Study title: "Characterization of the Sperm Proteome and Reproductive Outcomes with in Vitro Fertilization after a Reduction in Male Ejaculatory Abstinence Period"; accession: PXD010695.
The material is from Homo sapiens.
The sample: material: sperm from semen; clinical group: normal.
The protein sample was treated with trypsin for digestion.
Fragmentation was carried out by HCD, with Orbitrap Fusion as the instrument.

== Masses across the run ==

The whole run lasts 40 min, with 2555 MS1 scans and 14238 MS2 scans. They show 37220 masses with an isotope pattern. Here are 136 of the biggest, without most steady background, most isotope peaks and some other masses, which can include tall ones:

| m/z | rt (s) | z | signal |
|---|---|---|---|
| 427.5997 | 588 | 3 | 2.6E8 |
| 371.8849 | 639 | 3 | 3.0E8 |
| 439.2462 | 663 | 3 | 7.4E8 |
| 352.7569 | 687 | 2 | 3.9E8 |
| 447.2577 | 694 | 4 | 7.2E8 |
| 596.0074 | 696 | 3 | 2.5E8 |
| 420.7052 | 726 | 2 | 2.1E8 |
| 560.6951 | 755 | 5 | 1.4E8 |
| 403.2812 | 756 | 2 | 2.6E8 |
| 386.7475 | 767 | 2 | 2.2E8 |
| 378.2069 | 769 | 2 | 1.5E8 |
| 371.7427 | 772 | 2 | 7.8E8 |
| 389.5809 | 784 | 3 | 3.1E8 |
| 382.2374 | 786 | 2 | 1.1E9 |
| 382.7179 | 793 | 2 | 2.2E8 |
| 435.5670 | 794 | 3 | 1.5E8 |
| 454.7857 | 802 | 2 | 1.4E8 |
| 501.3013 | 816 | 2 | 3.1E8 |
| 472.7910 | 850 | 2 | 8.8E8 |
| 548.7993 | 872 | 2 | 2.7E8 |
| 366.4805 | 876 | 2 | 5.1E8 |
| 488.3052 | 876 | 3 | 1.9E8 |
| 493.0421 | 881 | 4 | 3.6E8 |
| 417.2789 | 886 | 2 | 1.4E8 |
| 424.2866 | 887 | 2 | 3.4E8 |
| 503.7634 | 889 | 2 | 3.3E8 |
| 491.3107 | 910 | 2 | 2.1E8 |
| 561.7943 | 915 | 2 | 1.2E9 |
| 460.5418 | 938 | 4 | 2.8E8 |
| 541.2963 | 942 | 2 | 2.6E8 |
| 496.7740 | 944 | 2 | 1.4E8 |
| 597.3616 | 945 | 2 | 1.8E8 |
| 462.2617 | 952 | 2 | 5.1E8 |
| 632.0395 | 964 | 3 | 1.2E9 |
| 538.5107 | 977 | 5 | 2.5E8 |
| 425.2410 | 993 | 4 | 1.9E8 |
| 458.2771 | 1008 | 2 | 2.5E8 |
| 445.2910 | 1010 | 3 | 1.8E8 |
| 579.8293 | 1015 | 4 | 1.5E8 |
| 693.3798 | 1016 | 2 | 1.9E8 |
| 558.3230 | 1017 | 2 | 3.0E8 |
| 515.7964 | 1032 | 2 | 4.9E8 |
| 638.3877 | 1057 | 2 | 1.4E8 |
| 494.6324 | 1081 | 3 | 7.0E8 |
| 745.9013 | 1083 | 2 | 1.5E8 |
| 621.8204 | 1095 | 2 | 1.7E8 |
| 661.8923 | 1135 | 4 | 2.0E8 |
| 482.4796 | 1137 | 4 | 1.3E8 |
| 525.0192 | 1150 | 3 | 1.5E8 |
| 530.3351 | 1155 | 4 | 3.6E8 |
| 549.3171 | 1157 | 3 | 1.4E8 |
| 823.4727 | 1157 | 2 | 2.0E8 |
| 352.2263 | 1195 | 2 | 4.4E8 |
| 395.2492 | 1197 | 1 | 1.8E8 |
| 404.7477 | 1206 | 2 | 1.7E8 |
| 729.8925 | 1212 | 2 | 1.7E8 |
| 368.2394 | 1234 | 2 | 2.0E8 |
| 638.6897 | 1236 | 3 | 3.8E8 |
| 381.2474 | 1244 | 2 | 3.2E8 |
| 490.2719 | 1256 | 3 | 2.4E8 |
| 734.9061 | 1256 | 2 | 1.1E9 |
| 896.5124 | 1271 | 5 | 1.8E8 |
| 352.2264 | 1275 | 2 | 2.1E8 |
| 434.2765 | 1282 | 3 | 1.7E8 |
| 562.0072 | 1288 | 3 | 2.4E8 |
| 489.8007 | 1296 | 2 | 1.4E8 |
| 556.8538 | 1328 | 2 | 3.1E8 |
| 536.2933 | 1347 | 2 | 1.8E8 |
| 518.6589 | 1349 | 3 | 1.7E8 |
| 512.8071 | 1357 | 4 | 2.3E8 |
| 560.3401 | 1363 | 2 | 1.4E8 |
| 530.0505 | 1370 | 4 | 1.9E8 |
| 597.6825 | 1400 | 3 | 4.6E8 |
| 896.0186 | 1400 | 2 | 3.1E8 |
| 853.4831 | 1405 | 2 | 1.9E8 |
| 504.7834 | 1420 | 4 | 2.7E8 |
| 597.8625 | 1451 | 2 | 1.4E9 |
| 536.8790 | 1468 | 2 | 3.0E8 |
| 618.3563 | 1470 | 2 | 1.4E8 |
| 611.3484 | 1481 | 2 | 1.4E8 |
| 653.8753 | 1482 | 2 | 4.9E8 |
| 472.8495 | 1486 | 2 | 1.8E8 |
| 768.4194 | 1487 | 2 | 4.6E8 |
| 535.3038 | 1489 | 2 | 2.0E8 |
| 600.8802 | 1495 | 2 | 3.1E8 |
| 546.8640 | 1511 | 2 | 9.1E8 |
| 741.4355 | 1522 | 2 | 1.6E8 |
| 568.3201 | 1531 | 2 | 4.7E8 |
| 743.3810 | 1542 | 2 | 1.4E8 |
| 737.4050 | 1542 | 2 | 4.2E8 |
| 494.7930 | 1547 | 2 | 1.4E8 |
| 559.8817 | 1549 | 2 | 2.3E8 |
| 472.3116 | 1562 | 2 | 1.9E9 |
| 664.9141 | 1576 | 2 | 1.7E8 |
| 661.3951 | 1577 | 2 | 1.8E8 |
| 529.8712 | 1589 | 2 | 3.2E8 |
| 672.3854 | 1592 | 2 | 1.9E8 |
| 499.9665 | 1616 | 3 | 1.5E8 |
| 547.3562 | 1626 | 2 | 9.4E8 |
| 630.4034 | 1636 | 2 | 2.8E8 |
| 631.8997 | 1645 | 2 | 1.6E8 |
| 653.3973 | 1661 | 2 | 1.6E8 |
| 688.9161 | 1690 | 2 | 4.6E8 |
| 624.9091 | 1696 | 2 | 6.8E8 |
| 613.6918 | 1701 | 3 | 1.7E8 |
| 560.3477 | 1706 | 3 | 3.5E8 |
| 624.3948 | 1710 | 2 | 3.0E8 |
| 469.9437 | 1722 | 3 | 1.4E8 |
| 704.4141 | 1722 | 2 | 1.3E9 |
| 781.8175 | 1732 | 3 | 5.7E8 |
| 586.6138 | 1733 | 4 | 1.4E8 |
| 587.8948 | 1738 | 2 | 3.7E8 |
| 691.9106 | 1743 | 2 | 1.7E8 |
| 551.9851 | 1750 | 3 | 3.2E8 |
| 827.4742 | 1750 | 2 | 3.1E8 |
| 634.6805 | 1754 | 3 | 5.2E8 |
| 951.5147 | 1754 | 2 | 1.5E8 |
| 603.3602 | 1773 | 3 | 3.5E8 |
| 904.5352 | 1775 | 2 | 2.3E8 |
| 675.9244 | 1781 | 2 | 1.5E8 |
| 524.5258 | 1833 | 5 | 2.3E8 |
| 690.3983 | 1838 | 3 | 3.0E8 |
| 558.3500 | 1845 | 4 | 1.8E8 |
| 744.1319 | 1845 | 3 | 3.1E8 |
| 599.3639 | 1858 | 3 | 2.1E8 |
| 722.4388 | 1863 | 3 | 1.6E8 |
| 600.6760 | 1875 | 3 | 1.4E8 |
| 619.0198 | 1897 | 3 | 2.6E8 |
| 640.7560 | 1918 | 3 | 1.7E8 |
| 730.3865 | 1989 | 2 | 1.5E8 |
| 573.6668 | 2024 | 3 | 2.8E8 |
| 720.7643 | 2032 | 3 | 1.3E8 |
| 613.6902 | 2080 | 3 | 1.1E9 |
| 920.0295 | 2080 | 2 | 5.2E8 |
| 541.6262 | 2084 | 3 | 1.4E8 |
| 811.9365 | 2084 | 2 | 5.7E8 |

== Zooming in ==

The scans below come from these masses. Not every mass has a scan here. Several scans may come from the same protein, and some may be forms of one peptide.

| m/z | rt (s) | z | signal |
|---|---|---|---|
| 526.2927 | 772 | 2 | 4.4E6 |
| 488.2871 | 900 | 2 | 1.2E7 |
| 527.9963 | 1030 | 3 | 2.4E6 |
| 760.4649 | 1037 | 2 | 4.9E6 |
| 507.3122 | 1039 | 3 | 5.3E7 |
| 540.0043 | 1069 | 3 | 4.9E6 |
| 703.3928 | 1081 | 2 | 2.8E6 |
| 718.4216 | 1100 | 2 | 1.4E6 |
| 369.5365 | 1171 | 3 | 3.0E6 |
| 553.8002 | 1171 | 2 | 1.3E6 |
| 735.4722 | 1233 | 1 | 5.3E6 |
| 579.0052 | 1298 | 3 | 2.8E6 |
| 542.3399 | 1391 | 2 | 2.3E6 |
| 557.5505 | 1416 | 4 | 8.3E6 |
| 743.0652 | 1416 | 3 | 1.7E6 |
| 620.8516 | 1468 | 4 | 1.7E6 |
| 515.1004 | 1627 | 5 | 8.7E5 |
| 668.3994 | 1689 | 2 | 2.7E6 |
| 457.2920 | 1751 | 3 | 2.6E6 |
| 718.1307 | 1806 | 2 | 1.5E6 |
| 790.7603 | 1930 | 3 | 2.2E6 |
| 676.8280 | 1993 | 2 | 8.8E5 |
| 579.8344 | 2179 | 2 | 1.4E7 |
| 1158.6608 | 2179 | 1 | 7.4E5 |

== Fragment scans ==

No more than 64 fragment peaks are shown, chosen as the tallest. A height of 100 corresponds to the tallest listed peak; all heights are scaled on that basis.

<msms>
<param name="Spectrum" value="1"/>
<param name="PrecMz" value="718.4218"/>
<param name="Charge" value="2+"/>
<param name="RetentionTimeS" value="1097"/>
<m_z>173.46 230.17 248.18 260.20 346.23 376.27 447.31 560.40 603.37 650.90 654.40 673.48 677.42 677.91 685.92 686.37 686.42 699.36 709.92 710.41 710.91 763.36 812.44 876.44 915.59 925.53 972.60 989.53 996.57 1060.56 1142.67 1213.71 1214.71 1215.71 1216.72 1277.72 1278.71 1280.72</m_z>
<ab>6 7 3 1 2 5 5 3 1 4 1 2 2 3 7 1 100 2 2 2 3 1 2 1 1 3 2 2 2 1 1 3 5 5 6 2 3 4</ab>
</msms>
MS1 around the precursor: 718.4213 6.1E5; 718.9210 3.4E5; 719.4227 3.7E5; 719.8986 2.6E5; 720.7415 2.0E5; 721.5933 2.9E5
Sequence: (+229.16)-GSM(+15.99)NQLIAK(+229.16) (0.90)
Interpreted peaks: 376.27 is y1, 447.31 is y2, 560.40 is y3, 673.48 is y4, 915.59 is y6, 763.36 is b5, 876.44 is b6, 989.53 is b7, 1060.56 is b8, 699.36 is b5-CH4SO, 812.44 is b6-CH4SO, 925.53 is b7-CH4SO, 996.57 is b8-CH4SO, 346.23 is a2, 686.42 is prec-CH4SO^2+, 230.17 is tag ion

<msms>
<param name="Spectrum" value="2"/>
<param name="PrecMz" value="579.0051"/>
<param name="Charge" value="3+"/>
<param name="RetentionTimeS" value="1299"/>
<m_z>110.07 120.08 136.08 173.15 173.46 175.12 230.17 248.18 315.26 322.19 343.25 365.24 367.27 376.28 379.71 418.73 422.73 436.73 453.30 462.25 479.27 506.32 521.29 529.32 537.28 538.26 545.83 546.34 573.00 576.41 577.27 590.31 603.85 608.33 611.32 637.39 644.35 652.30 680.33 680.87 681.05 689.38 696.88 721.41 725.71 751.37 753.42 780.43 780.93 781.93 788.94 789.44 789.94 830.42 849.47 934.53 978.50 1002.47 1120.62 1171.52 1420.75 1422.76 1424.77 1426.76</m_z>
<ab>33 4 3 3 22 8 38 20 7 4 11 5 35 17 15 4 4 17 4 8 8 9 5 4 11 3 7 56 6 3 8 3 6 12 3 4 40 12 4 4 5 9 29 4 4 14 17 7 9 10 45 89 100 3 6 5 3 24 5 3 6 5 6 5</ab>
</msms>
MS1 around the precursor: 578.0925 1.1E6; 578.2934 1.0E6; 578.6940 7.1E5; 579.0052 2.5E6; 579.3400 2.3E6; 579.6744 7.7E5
Sequence: (+229.16)-IGEDWGDK(+229.16)K(+229.16) (0.99)
Interpreted peaks: 376.28 is y1, 367.27 is y2^2+, 453.30 is y4^2+, 546.34 is y5^2+, 603.85 is y6^2+, 696.88 is y8^2+, 343.25 is b1, 529.32 is b3, 644.35 is b4, 830.42 is b5, 1002.47 is b7, 315.26 is a1, 573.00 is prec-H2O^3+, 230.17 is tag ion
Apparently also in the isolation window: (+229.16)-YLHDNIVDYAQR [z=3] - 175.12 is y1, 506.32 is b2, 537.28 is y4, 652.30 is y5, 751.37 is y6, 978.50 is y8

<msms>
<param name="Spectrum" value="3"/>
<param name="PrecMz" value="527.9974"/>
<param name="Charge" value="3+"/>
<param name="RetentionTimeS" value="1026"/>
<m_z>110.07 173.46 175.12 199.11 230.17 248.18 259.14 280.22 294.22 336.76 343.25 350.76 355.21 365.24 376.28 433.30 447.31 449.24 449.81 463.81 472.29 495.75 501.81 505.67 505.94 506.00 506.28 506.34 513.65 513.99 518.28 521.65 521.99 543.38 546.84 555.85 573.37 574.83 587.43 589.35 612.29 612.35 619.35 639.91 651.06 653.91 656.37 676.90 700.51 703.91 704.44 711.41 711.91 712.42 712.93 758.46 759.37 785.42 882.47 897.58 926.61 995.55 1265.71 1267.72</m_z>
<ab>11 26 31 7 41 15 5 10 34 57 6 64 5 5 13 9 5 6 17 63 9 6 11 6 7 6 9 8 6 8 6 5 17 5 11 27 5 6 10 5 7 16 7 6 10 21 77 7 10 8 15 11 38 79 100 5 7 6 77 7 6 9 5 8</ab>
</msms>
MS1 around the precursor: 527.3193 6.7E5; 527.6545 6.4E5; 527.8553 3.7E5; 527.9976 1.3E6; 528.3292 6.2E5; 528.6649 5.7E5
Sequence: (+229.16)-K(+229.16)IPEPSPVTR (0.99)
Interpreted peaks: 175.12 is y1, 472.29 is y4, 656.37 is y6, 785.42 is y7, 882.47 is y8, 995.55 is y9, 587.43 is b1, 294.22 is b1^2+, 700.51 is b2, 350.76 is b2^2+, 926.61 is b4, 463.81 is b4^2+, 555.85 is b6^2+, 653.91 is b8^2+, 704.44 is b9^2+, 259.14 is y2-NH3, 546.84 is b6-H2O^2+, 521.99 is prec-H2O^3+, 230.17 is tag ion

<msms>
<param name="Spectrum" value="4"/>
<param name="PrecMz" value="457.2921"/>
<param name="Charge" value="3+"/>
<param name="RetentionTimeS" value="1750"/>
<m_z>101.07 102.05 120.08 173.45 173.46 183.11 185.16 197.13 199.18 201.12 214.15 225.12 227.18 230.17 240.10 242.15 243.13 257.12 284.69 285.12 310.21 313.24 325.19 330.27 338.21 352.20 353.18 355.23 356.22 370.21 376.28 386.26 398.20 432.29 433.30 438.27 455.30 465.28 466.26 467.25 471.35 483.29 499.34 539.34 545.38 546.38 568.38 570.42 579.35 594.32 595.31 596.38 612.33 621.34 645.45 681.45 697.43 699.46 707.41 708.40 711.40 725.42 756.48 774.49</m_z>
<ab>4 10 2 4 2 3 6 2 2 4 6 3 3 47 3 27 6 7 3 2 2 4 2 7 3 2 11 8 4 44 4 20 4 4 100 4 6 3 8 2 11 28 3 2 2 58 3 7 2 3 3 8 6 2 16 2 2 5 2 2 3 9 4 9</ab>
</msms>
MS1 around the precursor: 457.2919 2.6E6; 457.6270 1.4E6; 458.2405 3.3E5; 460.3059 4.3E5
Sequence: unknown

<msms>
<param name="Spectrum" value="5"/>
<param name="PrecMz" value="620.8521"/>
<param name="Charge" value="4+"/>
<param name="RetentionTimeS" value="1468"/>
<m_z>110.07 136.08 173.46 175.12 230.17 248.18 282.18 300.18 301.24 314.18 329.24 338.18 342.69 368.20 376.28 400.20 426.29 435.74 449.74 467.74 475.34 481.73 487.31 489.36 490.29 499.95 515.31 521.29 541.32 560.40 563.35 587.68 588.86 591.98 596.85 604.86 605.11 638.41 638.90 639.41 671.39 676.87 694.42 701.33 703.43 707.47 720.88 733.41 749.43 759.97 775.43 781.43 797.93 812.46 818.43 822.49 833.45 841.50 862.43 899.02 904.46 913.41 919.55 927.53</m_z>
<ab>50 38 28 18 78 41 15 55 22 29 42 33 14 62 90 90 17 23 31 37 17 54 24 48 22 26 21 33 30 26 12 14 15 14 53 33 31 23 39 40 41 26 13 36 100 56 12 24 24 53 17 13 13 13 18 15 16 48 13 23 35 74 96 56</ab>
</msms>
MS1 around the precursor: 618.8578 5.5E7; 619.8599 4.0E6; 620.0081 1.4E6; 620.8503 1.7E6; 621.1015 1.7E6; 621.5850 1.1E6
Sequence: (+229.16)-M(+15.99)IHGDYIEK(+229.16)PDFALK(+229.16) (0.99)
Interpreted peaks: 376.28 is y1, 489.36 is y2, 560.40 is y3, 707.47 is y4, 822.49 is y5, 919.55 is y6, 638.90 is y7^2+, 703.43 is y8^2+, 759.97 is y9^2+, 841.50 is y10^2+, 899.02 is y11^2+, 927.53 is y12^2+, 490.29 is b2, 314.18 is b3^2+, 342.69 is b4^2+, 400.20 is b5^2+, 481.73 is b6^2+, 781.43 is b9^2+, 521.29 is b9^3+, 591.98 is b11^3+, 694.42 is y8-H2O^2+, 563.35 is b3-CH4SO, 604.86 is prec-CH4SO^4+, 487.31 is int EK(+229.16), 110.07 is immonium H, 136.08 is immonium Y, 230.17 is tag ion, 605.11 is prec-CH4SO^4+ iso1, 639.41 is y7^2+ iso1
Apparently also in the isolation window: (+229.16)-VPDFSEYR [z=2] - 175.12 is y1, 338.18 is y2, 426.29 is b2, 541.32 is b3, 701.33 is y5, 904.46 is b6, 913.41 is y7

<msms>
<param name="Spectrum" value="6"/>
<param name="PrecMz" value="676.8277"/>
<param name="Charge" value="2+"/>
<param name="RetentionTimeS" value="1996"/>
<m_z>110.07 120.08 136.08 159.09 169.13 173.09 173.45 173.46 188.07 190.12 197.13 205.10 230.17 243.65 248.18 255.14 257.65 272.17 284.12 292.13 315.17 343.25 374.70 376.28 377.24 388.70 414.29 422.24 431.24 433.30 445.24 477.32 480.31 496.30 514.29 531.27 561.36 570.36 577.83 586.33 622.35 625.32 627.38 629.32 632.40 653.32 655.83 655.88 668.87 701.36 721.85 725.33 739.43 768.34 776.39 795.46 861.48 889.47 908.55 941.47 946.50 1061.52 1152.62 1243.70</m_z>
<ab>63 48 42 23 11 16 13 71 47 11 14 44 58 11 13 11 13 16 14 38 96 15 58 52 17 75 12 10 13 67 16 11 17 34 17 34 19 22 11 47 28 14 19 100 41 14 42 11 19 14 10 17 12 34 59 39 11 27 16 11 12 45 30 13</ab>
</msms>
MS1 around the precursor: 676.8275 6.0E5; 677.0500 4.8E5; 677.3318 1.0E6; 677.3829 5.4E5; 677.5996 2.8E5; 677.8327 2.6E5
Sequence: (+229.16)-FHDFLGDSW (0.99)
Interpreted peaks: 205.10 is y1, 292.13 is y2, 377.24 is b1, 514.29 is b2, 629.32 is b3, 776.39 is b4, 388.70 is b4^2+, 889.47 is b5, 445.24 is b5^2+, 946.50 is b6, 1061.52 is b7, 531.27 is b7^2+, 861.48 is a5, 110.07 is immonium H, 120.08 is immonium F, 159.09 is immonium W, 230.17 is tag ion

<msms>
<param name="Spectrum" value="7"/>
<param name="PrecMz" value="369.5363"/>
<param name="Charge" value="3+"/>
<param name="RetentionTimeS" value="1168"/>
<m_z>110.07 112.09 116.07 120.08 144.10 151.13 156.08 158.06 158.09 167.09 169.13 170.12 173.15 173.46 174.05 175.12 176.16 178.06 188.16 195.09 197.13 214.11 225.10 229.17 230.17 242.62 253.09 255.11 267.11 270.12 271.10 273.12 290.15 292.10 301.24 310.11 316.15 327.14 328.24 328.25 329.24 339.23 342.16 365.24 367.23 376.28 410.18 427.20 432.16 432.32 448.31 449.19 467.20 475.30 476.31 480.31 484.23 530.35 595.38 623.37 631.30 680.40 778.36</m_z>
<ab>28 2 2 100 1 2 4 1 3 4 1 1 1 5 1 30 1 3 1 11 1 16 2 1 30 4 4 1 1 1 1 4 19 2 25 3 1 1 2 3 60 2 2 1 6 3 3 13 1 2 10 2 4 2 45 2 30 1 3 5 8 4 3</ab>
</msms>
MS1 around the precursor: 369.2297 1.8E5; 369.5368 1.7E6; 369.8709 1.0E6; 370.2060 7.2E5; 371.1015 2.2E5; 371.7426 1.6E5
Sequence: (+229.16)-VFFGHDR (0.99)
Interpreted peaks: 175.12 is y1, 290.15 is y2, 427.20 is y3, 214.11 is y3^2+, 484.23 is y4, 242.62 is y4^2+, 631.30 is y5, 316.15 is y5^2+, 778.36 is y6, 329.24 is b1, 476.31 is b2, 623.37 is b3, 680.40 is b4, 158.09 is y1-NH3, 273.12 is y2-NH3, 410.18 is y3-NH3, 467.20 is y4-NH3, 301.24 is a1, 448.31 is a2, 595.38 is a3, 167.09 is int GH-CO, 195.09 is int GH, 225.10 is int HD-CO, 253.09 is int HD, 310.11 is int GHD, 342.16 is int FGH, 110.07 is immonium H, 112.09 is immonium R-NH3, 120.08 is immonium F, 230.17 is tag ion

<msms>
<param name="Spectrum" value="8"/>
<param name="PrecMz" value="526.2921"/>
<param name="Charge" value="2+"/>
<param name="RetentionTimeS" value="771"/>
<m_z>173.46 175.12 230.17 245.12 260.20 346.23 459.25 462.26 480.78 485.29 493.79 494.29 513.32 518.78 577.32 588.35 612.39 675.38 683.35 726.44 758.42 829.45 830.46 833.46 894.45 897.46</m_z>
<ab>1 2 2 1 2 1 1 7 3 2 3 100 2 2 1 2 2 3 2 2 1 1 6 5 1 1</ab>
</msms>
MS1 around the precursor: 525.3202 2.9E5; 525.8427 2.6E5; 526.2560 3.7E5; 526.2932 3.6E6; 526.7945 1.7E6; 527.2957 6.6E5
Sequence: (+229.16)-M(+15.99)SLVNSR (0.90)
Interpreted peaks: 175.12 is y1, 588.35 is y5, 675.38 is y6, 577.32 is b3, 245.12 is y2-NH3, 513.32 is b3-CH4SO, 612.39 is b4-CH4SO, 726.44 is b5-CH4SO, 494.29 is prec-CH4SO^2+, 230.17 is tag ion

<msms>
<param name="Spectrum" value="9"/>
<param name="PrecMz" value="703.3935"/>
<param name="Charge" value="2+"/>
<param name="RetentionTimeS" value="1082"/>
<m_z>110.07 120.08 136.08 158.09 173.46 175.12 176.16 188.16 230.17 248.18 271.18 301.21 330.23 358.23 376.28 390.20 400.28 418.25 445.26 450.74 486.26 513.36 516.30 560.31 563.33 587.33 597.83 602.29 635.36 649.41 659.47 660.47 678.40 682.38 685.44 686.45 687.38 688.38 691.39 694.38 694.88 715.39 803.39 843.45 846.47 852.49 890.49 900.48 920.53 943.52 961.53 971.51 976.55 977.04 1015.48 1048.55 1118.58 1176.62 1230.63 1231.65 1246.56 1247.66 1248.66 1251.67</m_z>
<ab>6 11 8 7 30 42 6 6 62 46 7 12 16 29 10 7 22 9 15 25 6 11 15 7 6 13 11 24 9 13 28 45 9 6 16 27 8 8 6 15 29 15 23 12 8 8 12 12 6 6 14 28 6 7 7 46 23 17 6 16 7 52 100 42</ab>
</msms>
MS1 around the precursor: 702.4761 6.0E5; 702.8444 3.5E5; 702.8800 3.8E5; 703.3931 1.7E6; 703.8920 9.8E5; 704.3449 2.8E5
Sequence: (+229.16)-QSAAQQGAFLR (0.99)
Interpreted peaks: 175.12 is y1, 563.33 is y5, 691.39 is y6, 890.49 is y8, 961.53 is y9, 1048.55 is y10, 358.23 is b1, 445.26 is b2, 516.30 is b3, 587.33 is b4, 715.39 is b5, 843.45 is b6, 900.48 is b7, 971.51 is b8, 1118.58 is b9, 158.09 is y1-NH3, 271.18 is y2-NH3, 418.25 is y3-NH3, 330.23 is a1, 694.38 is prec-H2O^2+, 694.88 is prec-NH3^2+, 120.08 is immonium F, 230.17 is tag ion
Apparently also in the isolation window: (+229.16)-C(+57.02)AVQDYTYR [z=2] - 560.31 is b3, 602.29 is y4, 803.39 is b5, 1015.48 is y8

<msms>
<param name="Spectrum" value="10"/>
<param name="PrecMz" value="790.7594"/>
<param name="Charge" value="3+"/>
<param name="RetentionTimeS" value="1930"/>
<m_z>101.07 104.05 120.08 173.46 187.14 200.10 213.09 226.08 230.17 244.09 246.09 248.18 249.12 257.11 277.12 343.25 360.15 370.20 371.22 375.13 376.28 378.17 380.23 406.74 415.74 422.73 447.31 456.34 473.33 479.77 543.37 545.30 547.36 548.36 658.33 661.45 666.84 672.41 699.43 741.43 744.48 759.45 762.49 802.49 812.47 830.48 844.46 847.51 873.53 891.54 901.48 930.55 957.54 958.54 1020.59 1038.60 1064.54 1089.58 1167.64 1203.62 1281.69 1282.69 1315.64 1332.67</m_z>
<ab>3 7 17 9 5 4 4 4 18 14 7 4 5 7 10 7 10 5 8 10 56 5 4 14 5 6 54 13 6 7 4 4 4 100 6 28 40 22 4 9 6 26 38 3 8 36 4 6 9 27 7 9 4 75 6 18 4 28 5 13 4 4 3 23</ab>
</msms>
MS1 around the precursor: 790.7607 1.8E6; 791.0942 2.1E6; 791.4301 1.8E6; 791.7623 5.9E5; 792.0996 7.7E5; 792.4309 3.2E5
Sequence: (+229.16)-IISESAQMNEFETLTAK(+229.16) (0.99)
Interpreted peaks: 376.28 is y1, 447.31 is y2, 548.36 is y3, 661.45 is y4, 762.49 is y5, 891.54 is y6, 1038.60 is y7, 1167.64 is y8, 1281.69 is y9, 343.25 is b1, 456.34 is b2, 543.37 is b3, 672.41 is b4, 759.45 is b5, 830.48 is b6, 958.54 is b7, 1089.58 is b8, 1203.62 is b9, 1332.67 is b10, 744.48 is y5-H2O, 873.53 is y6-H2O, 1020.59 is y7-H2O, 741.43 is b5-H2O, 812.47 is b6-H2O, 1315.64 is b10-NH3, 802.49 is a6, 930.55 is a7, 200.10 is int AQ, 226.08 is int NE-H2O, 244.09 is int NE, 246.09 is int MN, 249.12 is int EF-CO, 277.12 is int EF, 360.15 is int FET-H2O, 375.13 is int MNE, 378.17 is int FET, 101.07 is immonium Q, 104.05 is immonium M, 120.08 is immonium F, 230.17 is tag ion, 1282.69 is y9 iso1

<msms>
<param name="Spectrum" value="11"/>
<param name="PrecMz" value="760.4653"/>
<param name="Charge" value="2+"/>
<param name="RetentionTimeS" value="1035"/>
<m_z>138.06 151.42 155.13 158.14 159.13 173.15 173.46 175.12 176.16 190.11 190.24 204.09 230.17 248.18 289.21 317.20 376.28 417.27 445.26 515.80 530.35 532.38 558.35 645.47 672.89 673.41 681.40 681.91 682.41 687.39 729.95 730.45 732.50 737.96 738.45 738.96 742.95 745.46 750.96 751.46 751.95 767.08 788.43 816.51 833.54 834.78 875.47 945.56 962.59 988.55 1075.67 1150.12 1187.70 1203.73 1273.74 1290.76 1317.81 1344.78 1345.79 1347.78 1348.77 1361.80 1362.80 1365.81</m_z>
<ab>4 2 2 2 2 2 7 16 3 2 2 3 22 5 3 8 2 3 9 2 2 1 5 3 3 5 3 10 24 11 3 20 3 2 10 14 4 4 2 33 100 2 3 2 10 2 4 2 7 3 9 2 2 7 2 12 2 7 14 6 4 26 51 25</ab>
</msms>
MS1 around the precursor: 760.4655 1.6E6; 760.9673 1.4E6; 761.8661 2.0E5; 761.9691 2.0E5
Sequence: (+229.16)-SQLETSLK(+229.16)R (0.99)
Interpreted peaks: 175.12 is y1, 532.38 is y2, 645.47 is y3, 732.50 is y4, 833.54 is y5, 962.59 is y6, 1075.67 is y7, 1203.73 is y8, 317.20 is b1, 445.26 is b2, 558.35 is b3, 687.39 is b4, 788.43 is b5, 875.47 is b6, 988.55 is b7, 673.41 is b8^2+, 816.51 is y5-NH3, 945.56 is y6-NH3, 289.21 is a1, 530.35 is a3, 751.46 is prec-H2O^2+, 751.95 is prec-NH3^2+, 230.17 is tag ion

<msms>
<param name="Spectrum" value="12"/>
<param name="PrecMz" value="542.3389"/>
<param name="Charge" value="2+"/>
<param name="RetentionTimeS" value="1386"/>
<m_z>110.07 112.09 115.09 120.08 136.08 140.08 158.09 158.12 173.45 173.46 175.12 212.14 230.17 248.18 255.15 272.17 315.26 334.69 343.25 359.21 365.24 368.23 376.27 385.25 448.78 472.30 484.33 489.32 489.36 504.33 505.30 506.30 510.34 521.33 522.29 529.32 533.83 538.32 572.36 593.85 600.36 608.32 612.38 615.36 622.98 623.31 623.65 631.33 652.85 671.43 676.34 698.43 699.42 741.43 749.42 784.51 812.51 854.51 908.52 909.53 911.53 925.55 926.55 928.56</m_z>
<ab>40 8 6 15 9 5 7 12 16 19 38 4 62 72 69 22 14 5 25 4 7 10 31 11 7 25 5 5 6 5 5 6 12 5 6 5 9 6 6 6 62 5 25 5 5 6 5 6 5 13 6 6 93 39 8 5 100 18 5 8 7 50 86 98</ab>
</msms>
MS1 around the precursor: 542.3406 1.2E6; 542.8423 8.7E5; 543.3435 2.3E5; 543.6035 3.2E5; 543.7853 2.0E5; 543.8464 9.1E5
Sequence: (+229.16)-LEQVLPR (0.99)
Interpreted peaks: 175.12 is y1, 272.17 is y2, 385.25 is y3, 484.33 is y4, 612.38 is y5, 741.43 is y6, 343.25 is b1, 472.30 is b2, 600.36 is b3, 699.42 is b4, 812.51 is b5, 158.09 is y1-NH3, 255.15 is y2-NH3, 368.23 is y3-NH3, 315.26 is a1, 572.36 is a3, 671.43 is a4, 784.51 is a5, 533.83 is prec-NH3^2+, 112.09 is immonium R-NH3, 230.17 is tag ion

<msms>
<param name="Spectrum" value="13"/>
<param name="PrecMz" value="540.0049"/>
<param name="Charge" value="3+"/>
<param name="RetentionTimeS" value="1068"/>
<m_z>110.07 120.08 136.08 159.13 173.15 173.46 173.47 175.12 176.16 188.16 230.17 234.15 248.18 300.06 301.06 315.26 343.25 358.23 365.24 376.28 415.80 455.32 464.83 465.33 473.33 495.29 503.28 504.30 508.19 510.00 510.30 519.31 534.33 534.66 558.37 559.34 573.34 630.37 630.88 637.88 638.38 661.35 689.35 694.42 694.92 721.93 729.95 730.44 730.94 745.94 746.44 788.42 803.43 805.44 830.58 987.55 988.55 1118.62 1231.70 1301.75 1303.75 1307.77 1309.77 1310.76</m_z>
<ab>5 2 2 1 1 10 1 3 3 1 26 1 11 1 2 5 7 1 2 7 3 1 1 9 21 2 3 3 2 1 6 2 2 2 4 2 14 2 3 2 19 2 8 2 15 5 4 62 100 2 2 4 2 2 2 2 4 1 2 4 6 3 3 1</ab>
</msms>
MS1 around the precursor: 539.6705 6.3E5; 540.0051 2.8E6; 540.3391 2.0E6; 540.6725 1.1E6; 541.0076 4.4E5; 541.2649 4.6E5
Sequence: (+229.16)-LC(+57.02)GEVK(+229.16)PK(+229.16) (0.99)
Interpreted peaks: 376.28 is y1, 473.33 is y2, 830.58 is y3, 415.80 is y3^2+, 465.33 is y4^2+, 558.37 is y6^2+, 638.38 is y7^2+, 343.25 is b1, 503.28 is b2, 689.35 is b4, 788.42 is b5, 573.34 is b6^2+, 455.32 is y2-H2O, 315.26 is a1, 661.35 is a4, 534.33 is prec-NH3^3+, 230.17 is tag ion, 534.66 is prec-NH3^3+ iso1

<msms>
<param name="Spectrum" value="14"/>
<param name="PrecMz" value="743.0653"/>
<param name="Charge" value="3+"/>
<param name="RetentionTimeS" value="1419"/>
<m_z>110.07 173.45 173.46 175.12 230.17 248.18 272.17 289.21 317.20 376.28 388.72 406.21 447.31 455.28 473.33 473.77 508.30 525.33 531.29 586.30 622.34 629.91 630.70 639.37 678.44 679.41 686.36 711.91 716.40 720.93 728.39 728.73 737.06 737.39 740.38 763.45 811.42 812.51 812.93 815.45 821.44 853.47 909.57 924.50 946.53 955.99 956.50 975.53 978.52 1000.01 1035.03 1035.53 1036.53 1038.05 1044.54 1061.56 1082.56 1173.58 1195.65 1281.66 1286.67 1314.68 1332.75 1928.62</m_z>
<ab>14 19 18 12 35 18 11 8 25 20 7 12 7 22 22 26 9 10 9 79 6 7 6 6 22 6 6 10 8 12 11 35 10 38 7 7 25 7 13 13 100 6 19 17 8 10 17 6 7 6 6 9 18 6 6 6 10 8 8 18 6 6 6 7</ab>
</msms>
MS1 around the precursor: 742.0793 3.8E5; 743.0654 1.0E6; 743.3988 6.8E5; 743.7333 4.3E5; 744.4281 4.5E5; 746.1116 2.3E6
Sequence: (+229.16)-SPGDPGALLEDVAHNPRPR (0.99)
Interpreted peaks: 175.12 is y1, 272.17 is y2, 525.33 is y4, 639.37 is y5, 388.72 is y6^2+, 946.53 is y8, 473.77 is y8^2+, 1061.56 is y9, 531.29 is y9^2+, 821.44 is y15^2+, 955.99 is y18^2+, 317.20 is b1, 586.30 is b4, 740.38 is b6, 811.42 is b7, 924.50 is b8, 1281.66 is b11, 978.52 is b17^2+, 508.30 is y4-NH3, 622.34 is y5-NH3, 1044.54 is y9-NH3, 1173.58 is y10-NH3, 1286.67 is y11-NH3, 812.93 is y15-NH3^2+, 289.21 is a1, 737.06 is prec-H2O^3+, 737.39 is prec-NH3^3+, 110.07 is immonium H, 230.17 is tag ion, 956.50 is y18^2+ iso1

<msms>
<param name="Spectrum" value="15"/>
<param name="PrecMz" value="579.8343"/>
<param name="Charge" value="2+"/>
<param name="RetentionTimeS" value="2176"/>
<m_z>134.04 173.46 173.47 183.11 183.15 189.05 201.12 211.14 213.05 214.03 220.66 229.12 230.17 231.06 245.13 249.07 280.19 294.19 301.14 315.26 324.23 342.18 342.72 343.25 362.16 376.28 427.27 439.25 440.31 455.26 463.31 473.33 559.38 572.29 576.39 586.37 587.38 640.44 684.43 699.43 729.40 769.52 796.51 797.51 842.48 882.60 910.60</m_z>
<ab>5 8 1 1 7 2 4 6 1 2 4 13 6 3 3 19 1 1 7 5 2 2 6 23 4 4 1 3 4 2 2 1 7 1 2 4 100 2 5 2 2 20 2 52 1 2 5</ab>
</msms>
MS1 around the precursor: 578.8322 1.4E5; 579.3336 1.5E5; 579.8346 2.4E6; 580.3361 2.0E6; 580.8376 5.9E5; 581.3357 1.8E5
Sequence: (+229.16)-LPFPIIDD (0.99)
Interpreted peaks: 134.04 is y1, 249.07 is y2, 362.16 is y3, 572.29 is y5, 343.25 is b1, 440.31 is b2, 587.38 is b3, 684.43 is b4, 797.51 is b5, 910.60 is b6, 231.06 is y2-H2O, 315.26 is a1, 559.38 is a3, 769.52 is a5, 882.60 is a6, 183.15 is int PI-CO, 201.12 is int ID-CO, 211.14 is int PI, 229.12 is int ID, 245.13 is int PF, 324.23 is int PII, 342.18 is int PFP, 439.25 is int PIID, 455.26 is int PFPI, 230.17 is tag ion

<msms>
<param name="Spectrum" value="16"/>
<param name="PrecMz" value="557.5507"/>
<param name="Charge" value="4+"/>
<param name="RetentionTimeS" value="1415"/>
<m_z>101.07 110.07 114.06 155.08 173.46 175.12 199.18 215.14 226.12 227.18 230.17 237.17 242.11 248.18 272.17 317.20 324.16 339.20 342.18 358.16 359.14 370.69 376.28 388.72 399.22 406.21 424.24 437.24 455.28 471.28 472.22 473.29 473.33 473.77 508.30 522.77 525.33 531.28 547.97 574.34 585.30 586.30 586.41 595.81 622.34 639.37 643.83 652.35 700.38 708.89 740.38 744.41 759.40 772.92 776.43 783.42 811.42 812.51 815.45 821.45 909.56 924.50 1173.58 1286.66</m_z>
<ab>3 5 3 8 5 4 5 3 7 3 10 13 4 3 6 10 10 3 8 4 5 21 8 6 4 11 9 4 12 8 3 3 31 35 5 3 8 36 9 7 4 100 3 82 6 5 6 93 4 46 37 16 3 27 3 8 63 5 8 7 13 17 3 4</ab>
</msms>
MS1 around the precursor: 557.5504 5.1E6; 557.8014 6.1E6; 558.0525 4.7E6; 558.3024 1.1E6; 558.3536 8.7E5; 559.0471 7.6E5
The same neutral mass as scan 14, at another charge and at about the same time. Shared peaks include scan 14's y1, y2, y4, y5, y6^2+, y8^2+, y9^2+ and y15^2+.
Sequence: (+229.16)-SPGDPGALLEDVAHNPRPR (0.99)
Interpreted peaks: 175.12 is y1, 272.17 is y2, 525.33 is y4, 639.37 is y5, 776.43 is y6, 388.72 is y6^2+, 424.24 is y7^2+, 473.77 is y8^2+, 531.28 is y9^2+, 595.81 is y10^2+, 652.35 is y11^2+, 708.89 is y12^2+, 744.41 is y13^2+, 772.92 is y14^2+, 821.45 is y15^2+, 547.97 is y15^3+, 317.20 is b1, 471.28 is b3, 586.30 is b4, 740.38 is b6, 811.42 is b7, 924.50 is b8, 508.30 is y4-NH3, 622.34 is y5-NH3, 759.40 is y6-NH3, 522.77 is y9-NH3^2+, 1173.58 is y10-NH3, 1286.66 is y11-NH3, 643.83 is y11-NH3^2+, 700.38 is y12-NH3^2+, 783.42 is a7, 155.08 is int PG, 199.18 is int LL-CO, 226.12 is int PGA, 227.18 is int LL, 339.20 is int PGAL, 358.16 is int LED, 110.07 is immonium H, 230.17 is tag ion

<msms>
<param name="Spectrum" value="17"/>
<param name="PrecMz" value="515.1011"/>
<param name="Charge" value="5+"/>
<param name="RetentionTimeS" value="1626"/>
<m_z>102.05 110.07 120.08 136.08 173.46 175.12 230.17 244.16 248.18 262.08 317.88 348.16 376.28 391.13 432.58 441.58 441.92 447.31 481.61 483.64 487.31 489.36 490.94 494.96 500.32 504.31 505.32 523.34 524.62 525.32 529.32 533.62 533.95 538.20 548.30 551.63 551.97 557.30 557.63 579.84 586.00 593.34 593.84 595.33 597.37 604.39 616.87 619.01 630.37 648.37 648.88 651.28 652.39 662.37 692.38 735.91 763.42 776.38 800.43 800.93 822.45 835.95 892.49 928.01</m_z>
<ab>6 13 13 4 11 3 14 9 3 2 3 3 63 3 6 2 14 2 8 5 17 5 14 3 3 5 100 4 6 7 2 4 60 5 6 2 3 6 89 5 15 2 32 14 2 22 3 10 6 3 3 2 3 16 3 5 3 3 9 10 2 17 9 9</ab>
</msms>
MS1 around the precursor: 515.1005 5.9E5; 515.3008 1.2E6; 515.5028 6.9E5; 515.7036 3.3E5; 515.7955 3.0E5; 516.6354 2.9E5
Sequence: (+229.16)-FWK(+229.16)EHHFEAIALVEK(+229.16) (0.99)
Interpreted peaks: 376.28 is y1, 505.32 is y2, 604.39 is y3, 525.32 is b4^2+, 593.84 is b5^2+, 662.37 is b6^2+, 441.92 is b6^3+, 735.91 is b7^2+, 490.94 is b7^3+, 800.43 is b8^2+, 533.95 is b8^3+, 835.95 is b9^2+, 557.63 is b9^3+, 892.49 is b10^2+, 595.33 is b10^3+, 928.01 is b11^2+, 619.01 is b11^3+, 487.31 is y2-H2O, 244.16 is y2-H2O^2+, 348.16 is int FEA, 102.05 is immonium E, 110.07 is immonium H, 120.08 is immonium F, 230.17 is tag ion, 800.93 is b8^2+ iso1

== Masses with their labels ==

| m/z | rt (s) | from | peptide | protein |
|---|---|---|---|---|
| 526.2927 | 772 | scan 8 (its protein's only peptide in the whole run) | (+229.16)-M(+15.99)SLVNSR | CST4 (or a close relative) (rests on one peptide) |
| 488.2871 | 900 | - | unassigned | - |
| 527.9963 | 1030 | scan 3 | (+229.16)-K(+229.16)IPEPSPVTR | KIF21A |
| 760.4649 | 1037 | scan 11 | (+229.16)-SQLETSLK(+229.16)R | AKR7A2 (or a close relative) |
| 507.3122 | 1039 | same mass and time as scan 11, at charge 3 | (+229.16)-SQLETSLK(+229.16)R | AKR7A2 (or a close relative) |
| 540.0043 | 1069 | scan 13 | (+229.16)-LC(+57.02)GEVK(+229.16)PK(+229.16) | KIF21A |
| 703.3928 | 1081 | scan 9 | (+229.16)-QSAAQQGAFLR | TRAPPC8 |
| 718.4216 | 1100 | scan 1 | (+229.16)-GSM(+15.99)NQLIAK(+229.16) | SUN5 |
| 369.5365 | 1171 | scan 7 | (+229.16)-VFFGHDR | TRAPPC8 |
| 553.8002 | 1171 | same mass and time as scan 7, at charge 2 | (+229.16)-VFFGHDR | TRAPPC8 |
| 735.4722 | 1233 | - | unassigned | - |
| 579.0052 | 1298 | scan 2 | (+229.16)-IGEDWGDK(+229.16)K(+229.16) | IFT172 |
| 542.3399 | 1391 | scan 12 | (+229.16)-LEQVLPR | IFT172 |
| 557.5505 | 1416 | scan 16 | (+229.16)-SPGDPGALLEDVAHNPRPR | SUN5 |
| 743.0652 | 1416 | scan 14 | (+229.16)-SPGDPGALLEDVAHNPRPR | SUN5 |
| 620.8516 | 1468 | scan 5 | (+229.16)-M(+15.99)IHGDYIEK(+229.16)PDFALK(+229.16) | SUN5 |
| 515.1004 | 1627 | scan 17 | (+229.16)-FWK(+229.16)EHHFEAIALVEK(+229.16) | AKR7A2 |
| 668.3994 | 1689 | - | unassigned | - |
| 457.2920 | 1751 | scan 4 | unassigned | - |
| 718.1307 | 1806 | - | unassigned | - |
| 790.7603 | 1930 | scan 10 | (+229.16)-IISESAQMNEFETLTAK(+229.16) | KIF21A |
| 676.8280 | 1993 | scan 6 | (+229.16)-FHDFLGDSW | PRDX6 |
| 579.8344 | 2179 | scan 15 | (+229.16)-LPFPIIDD | PRDX6 |
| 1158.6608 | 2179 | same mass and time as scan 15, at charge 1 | (+229.16)-LPFPIIDD | PRDX6 |

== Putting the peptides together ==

- Scans 1, 5, 14 and 16: 3 peptides of SUN domain-containing protein 5 (SUN5, Q8TC36). These scans cover residues 7-25, 160-168 and 188-202 of its 379 residues.
- Scans 2 and 12: 2 peptides of Intraflagellar transport protein 172 homolog (IFT172, Q9UG01). These scans cover residues 95-103 and 1658-1664 of its 1749 residues.
- Scans 3, 10 and 13: 3 peptides of Kinesin-like protein KIF21A (KIF21A, Q7Z4S6). These scans cover residues 253-269, 1143-1150 and 1234-1243 of its 1674 residues.
- Scans 6 and 15: 2 peptides of Peroxiredoxin-6 (PRDX6, P30041). These scans cover residues 25-33 and 98-105 of its 224 residues.
- Scans 7 and 9: 2 peptides of Trafficking protein particle complex subunit 8 (TRAPPC8, Q9Y2L5). These scans cover residues 634-644 and 677-683 of its 1435 residues.
- Scans 11 and 17: 2 peptides of Aflatoxin B1 aldehyde reductase member 2 (AKR7A2, O43488). These scans cover residues 121-129 and 264-278 of its 359 residues. 1 of the peptides could also come from a close relative.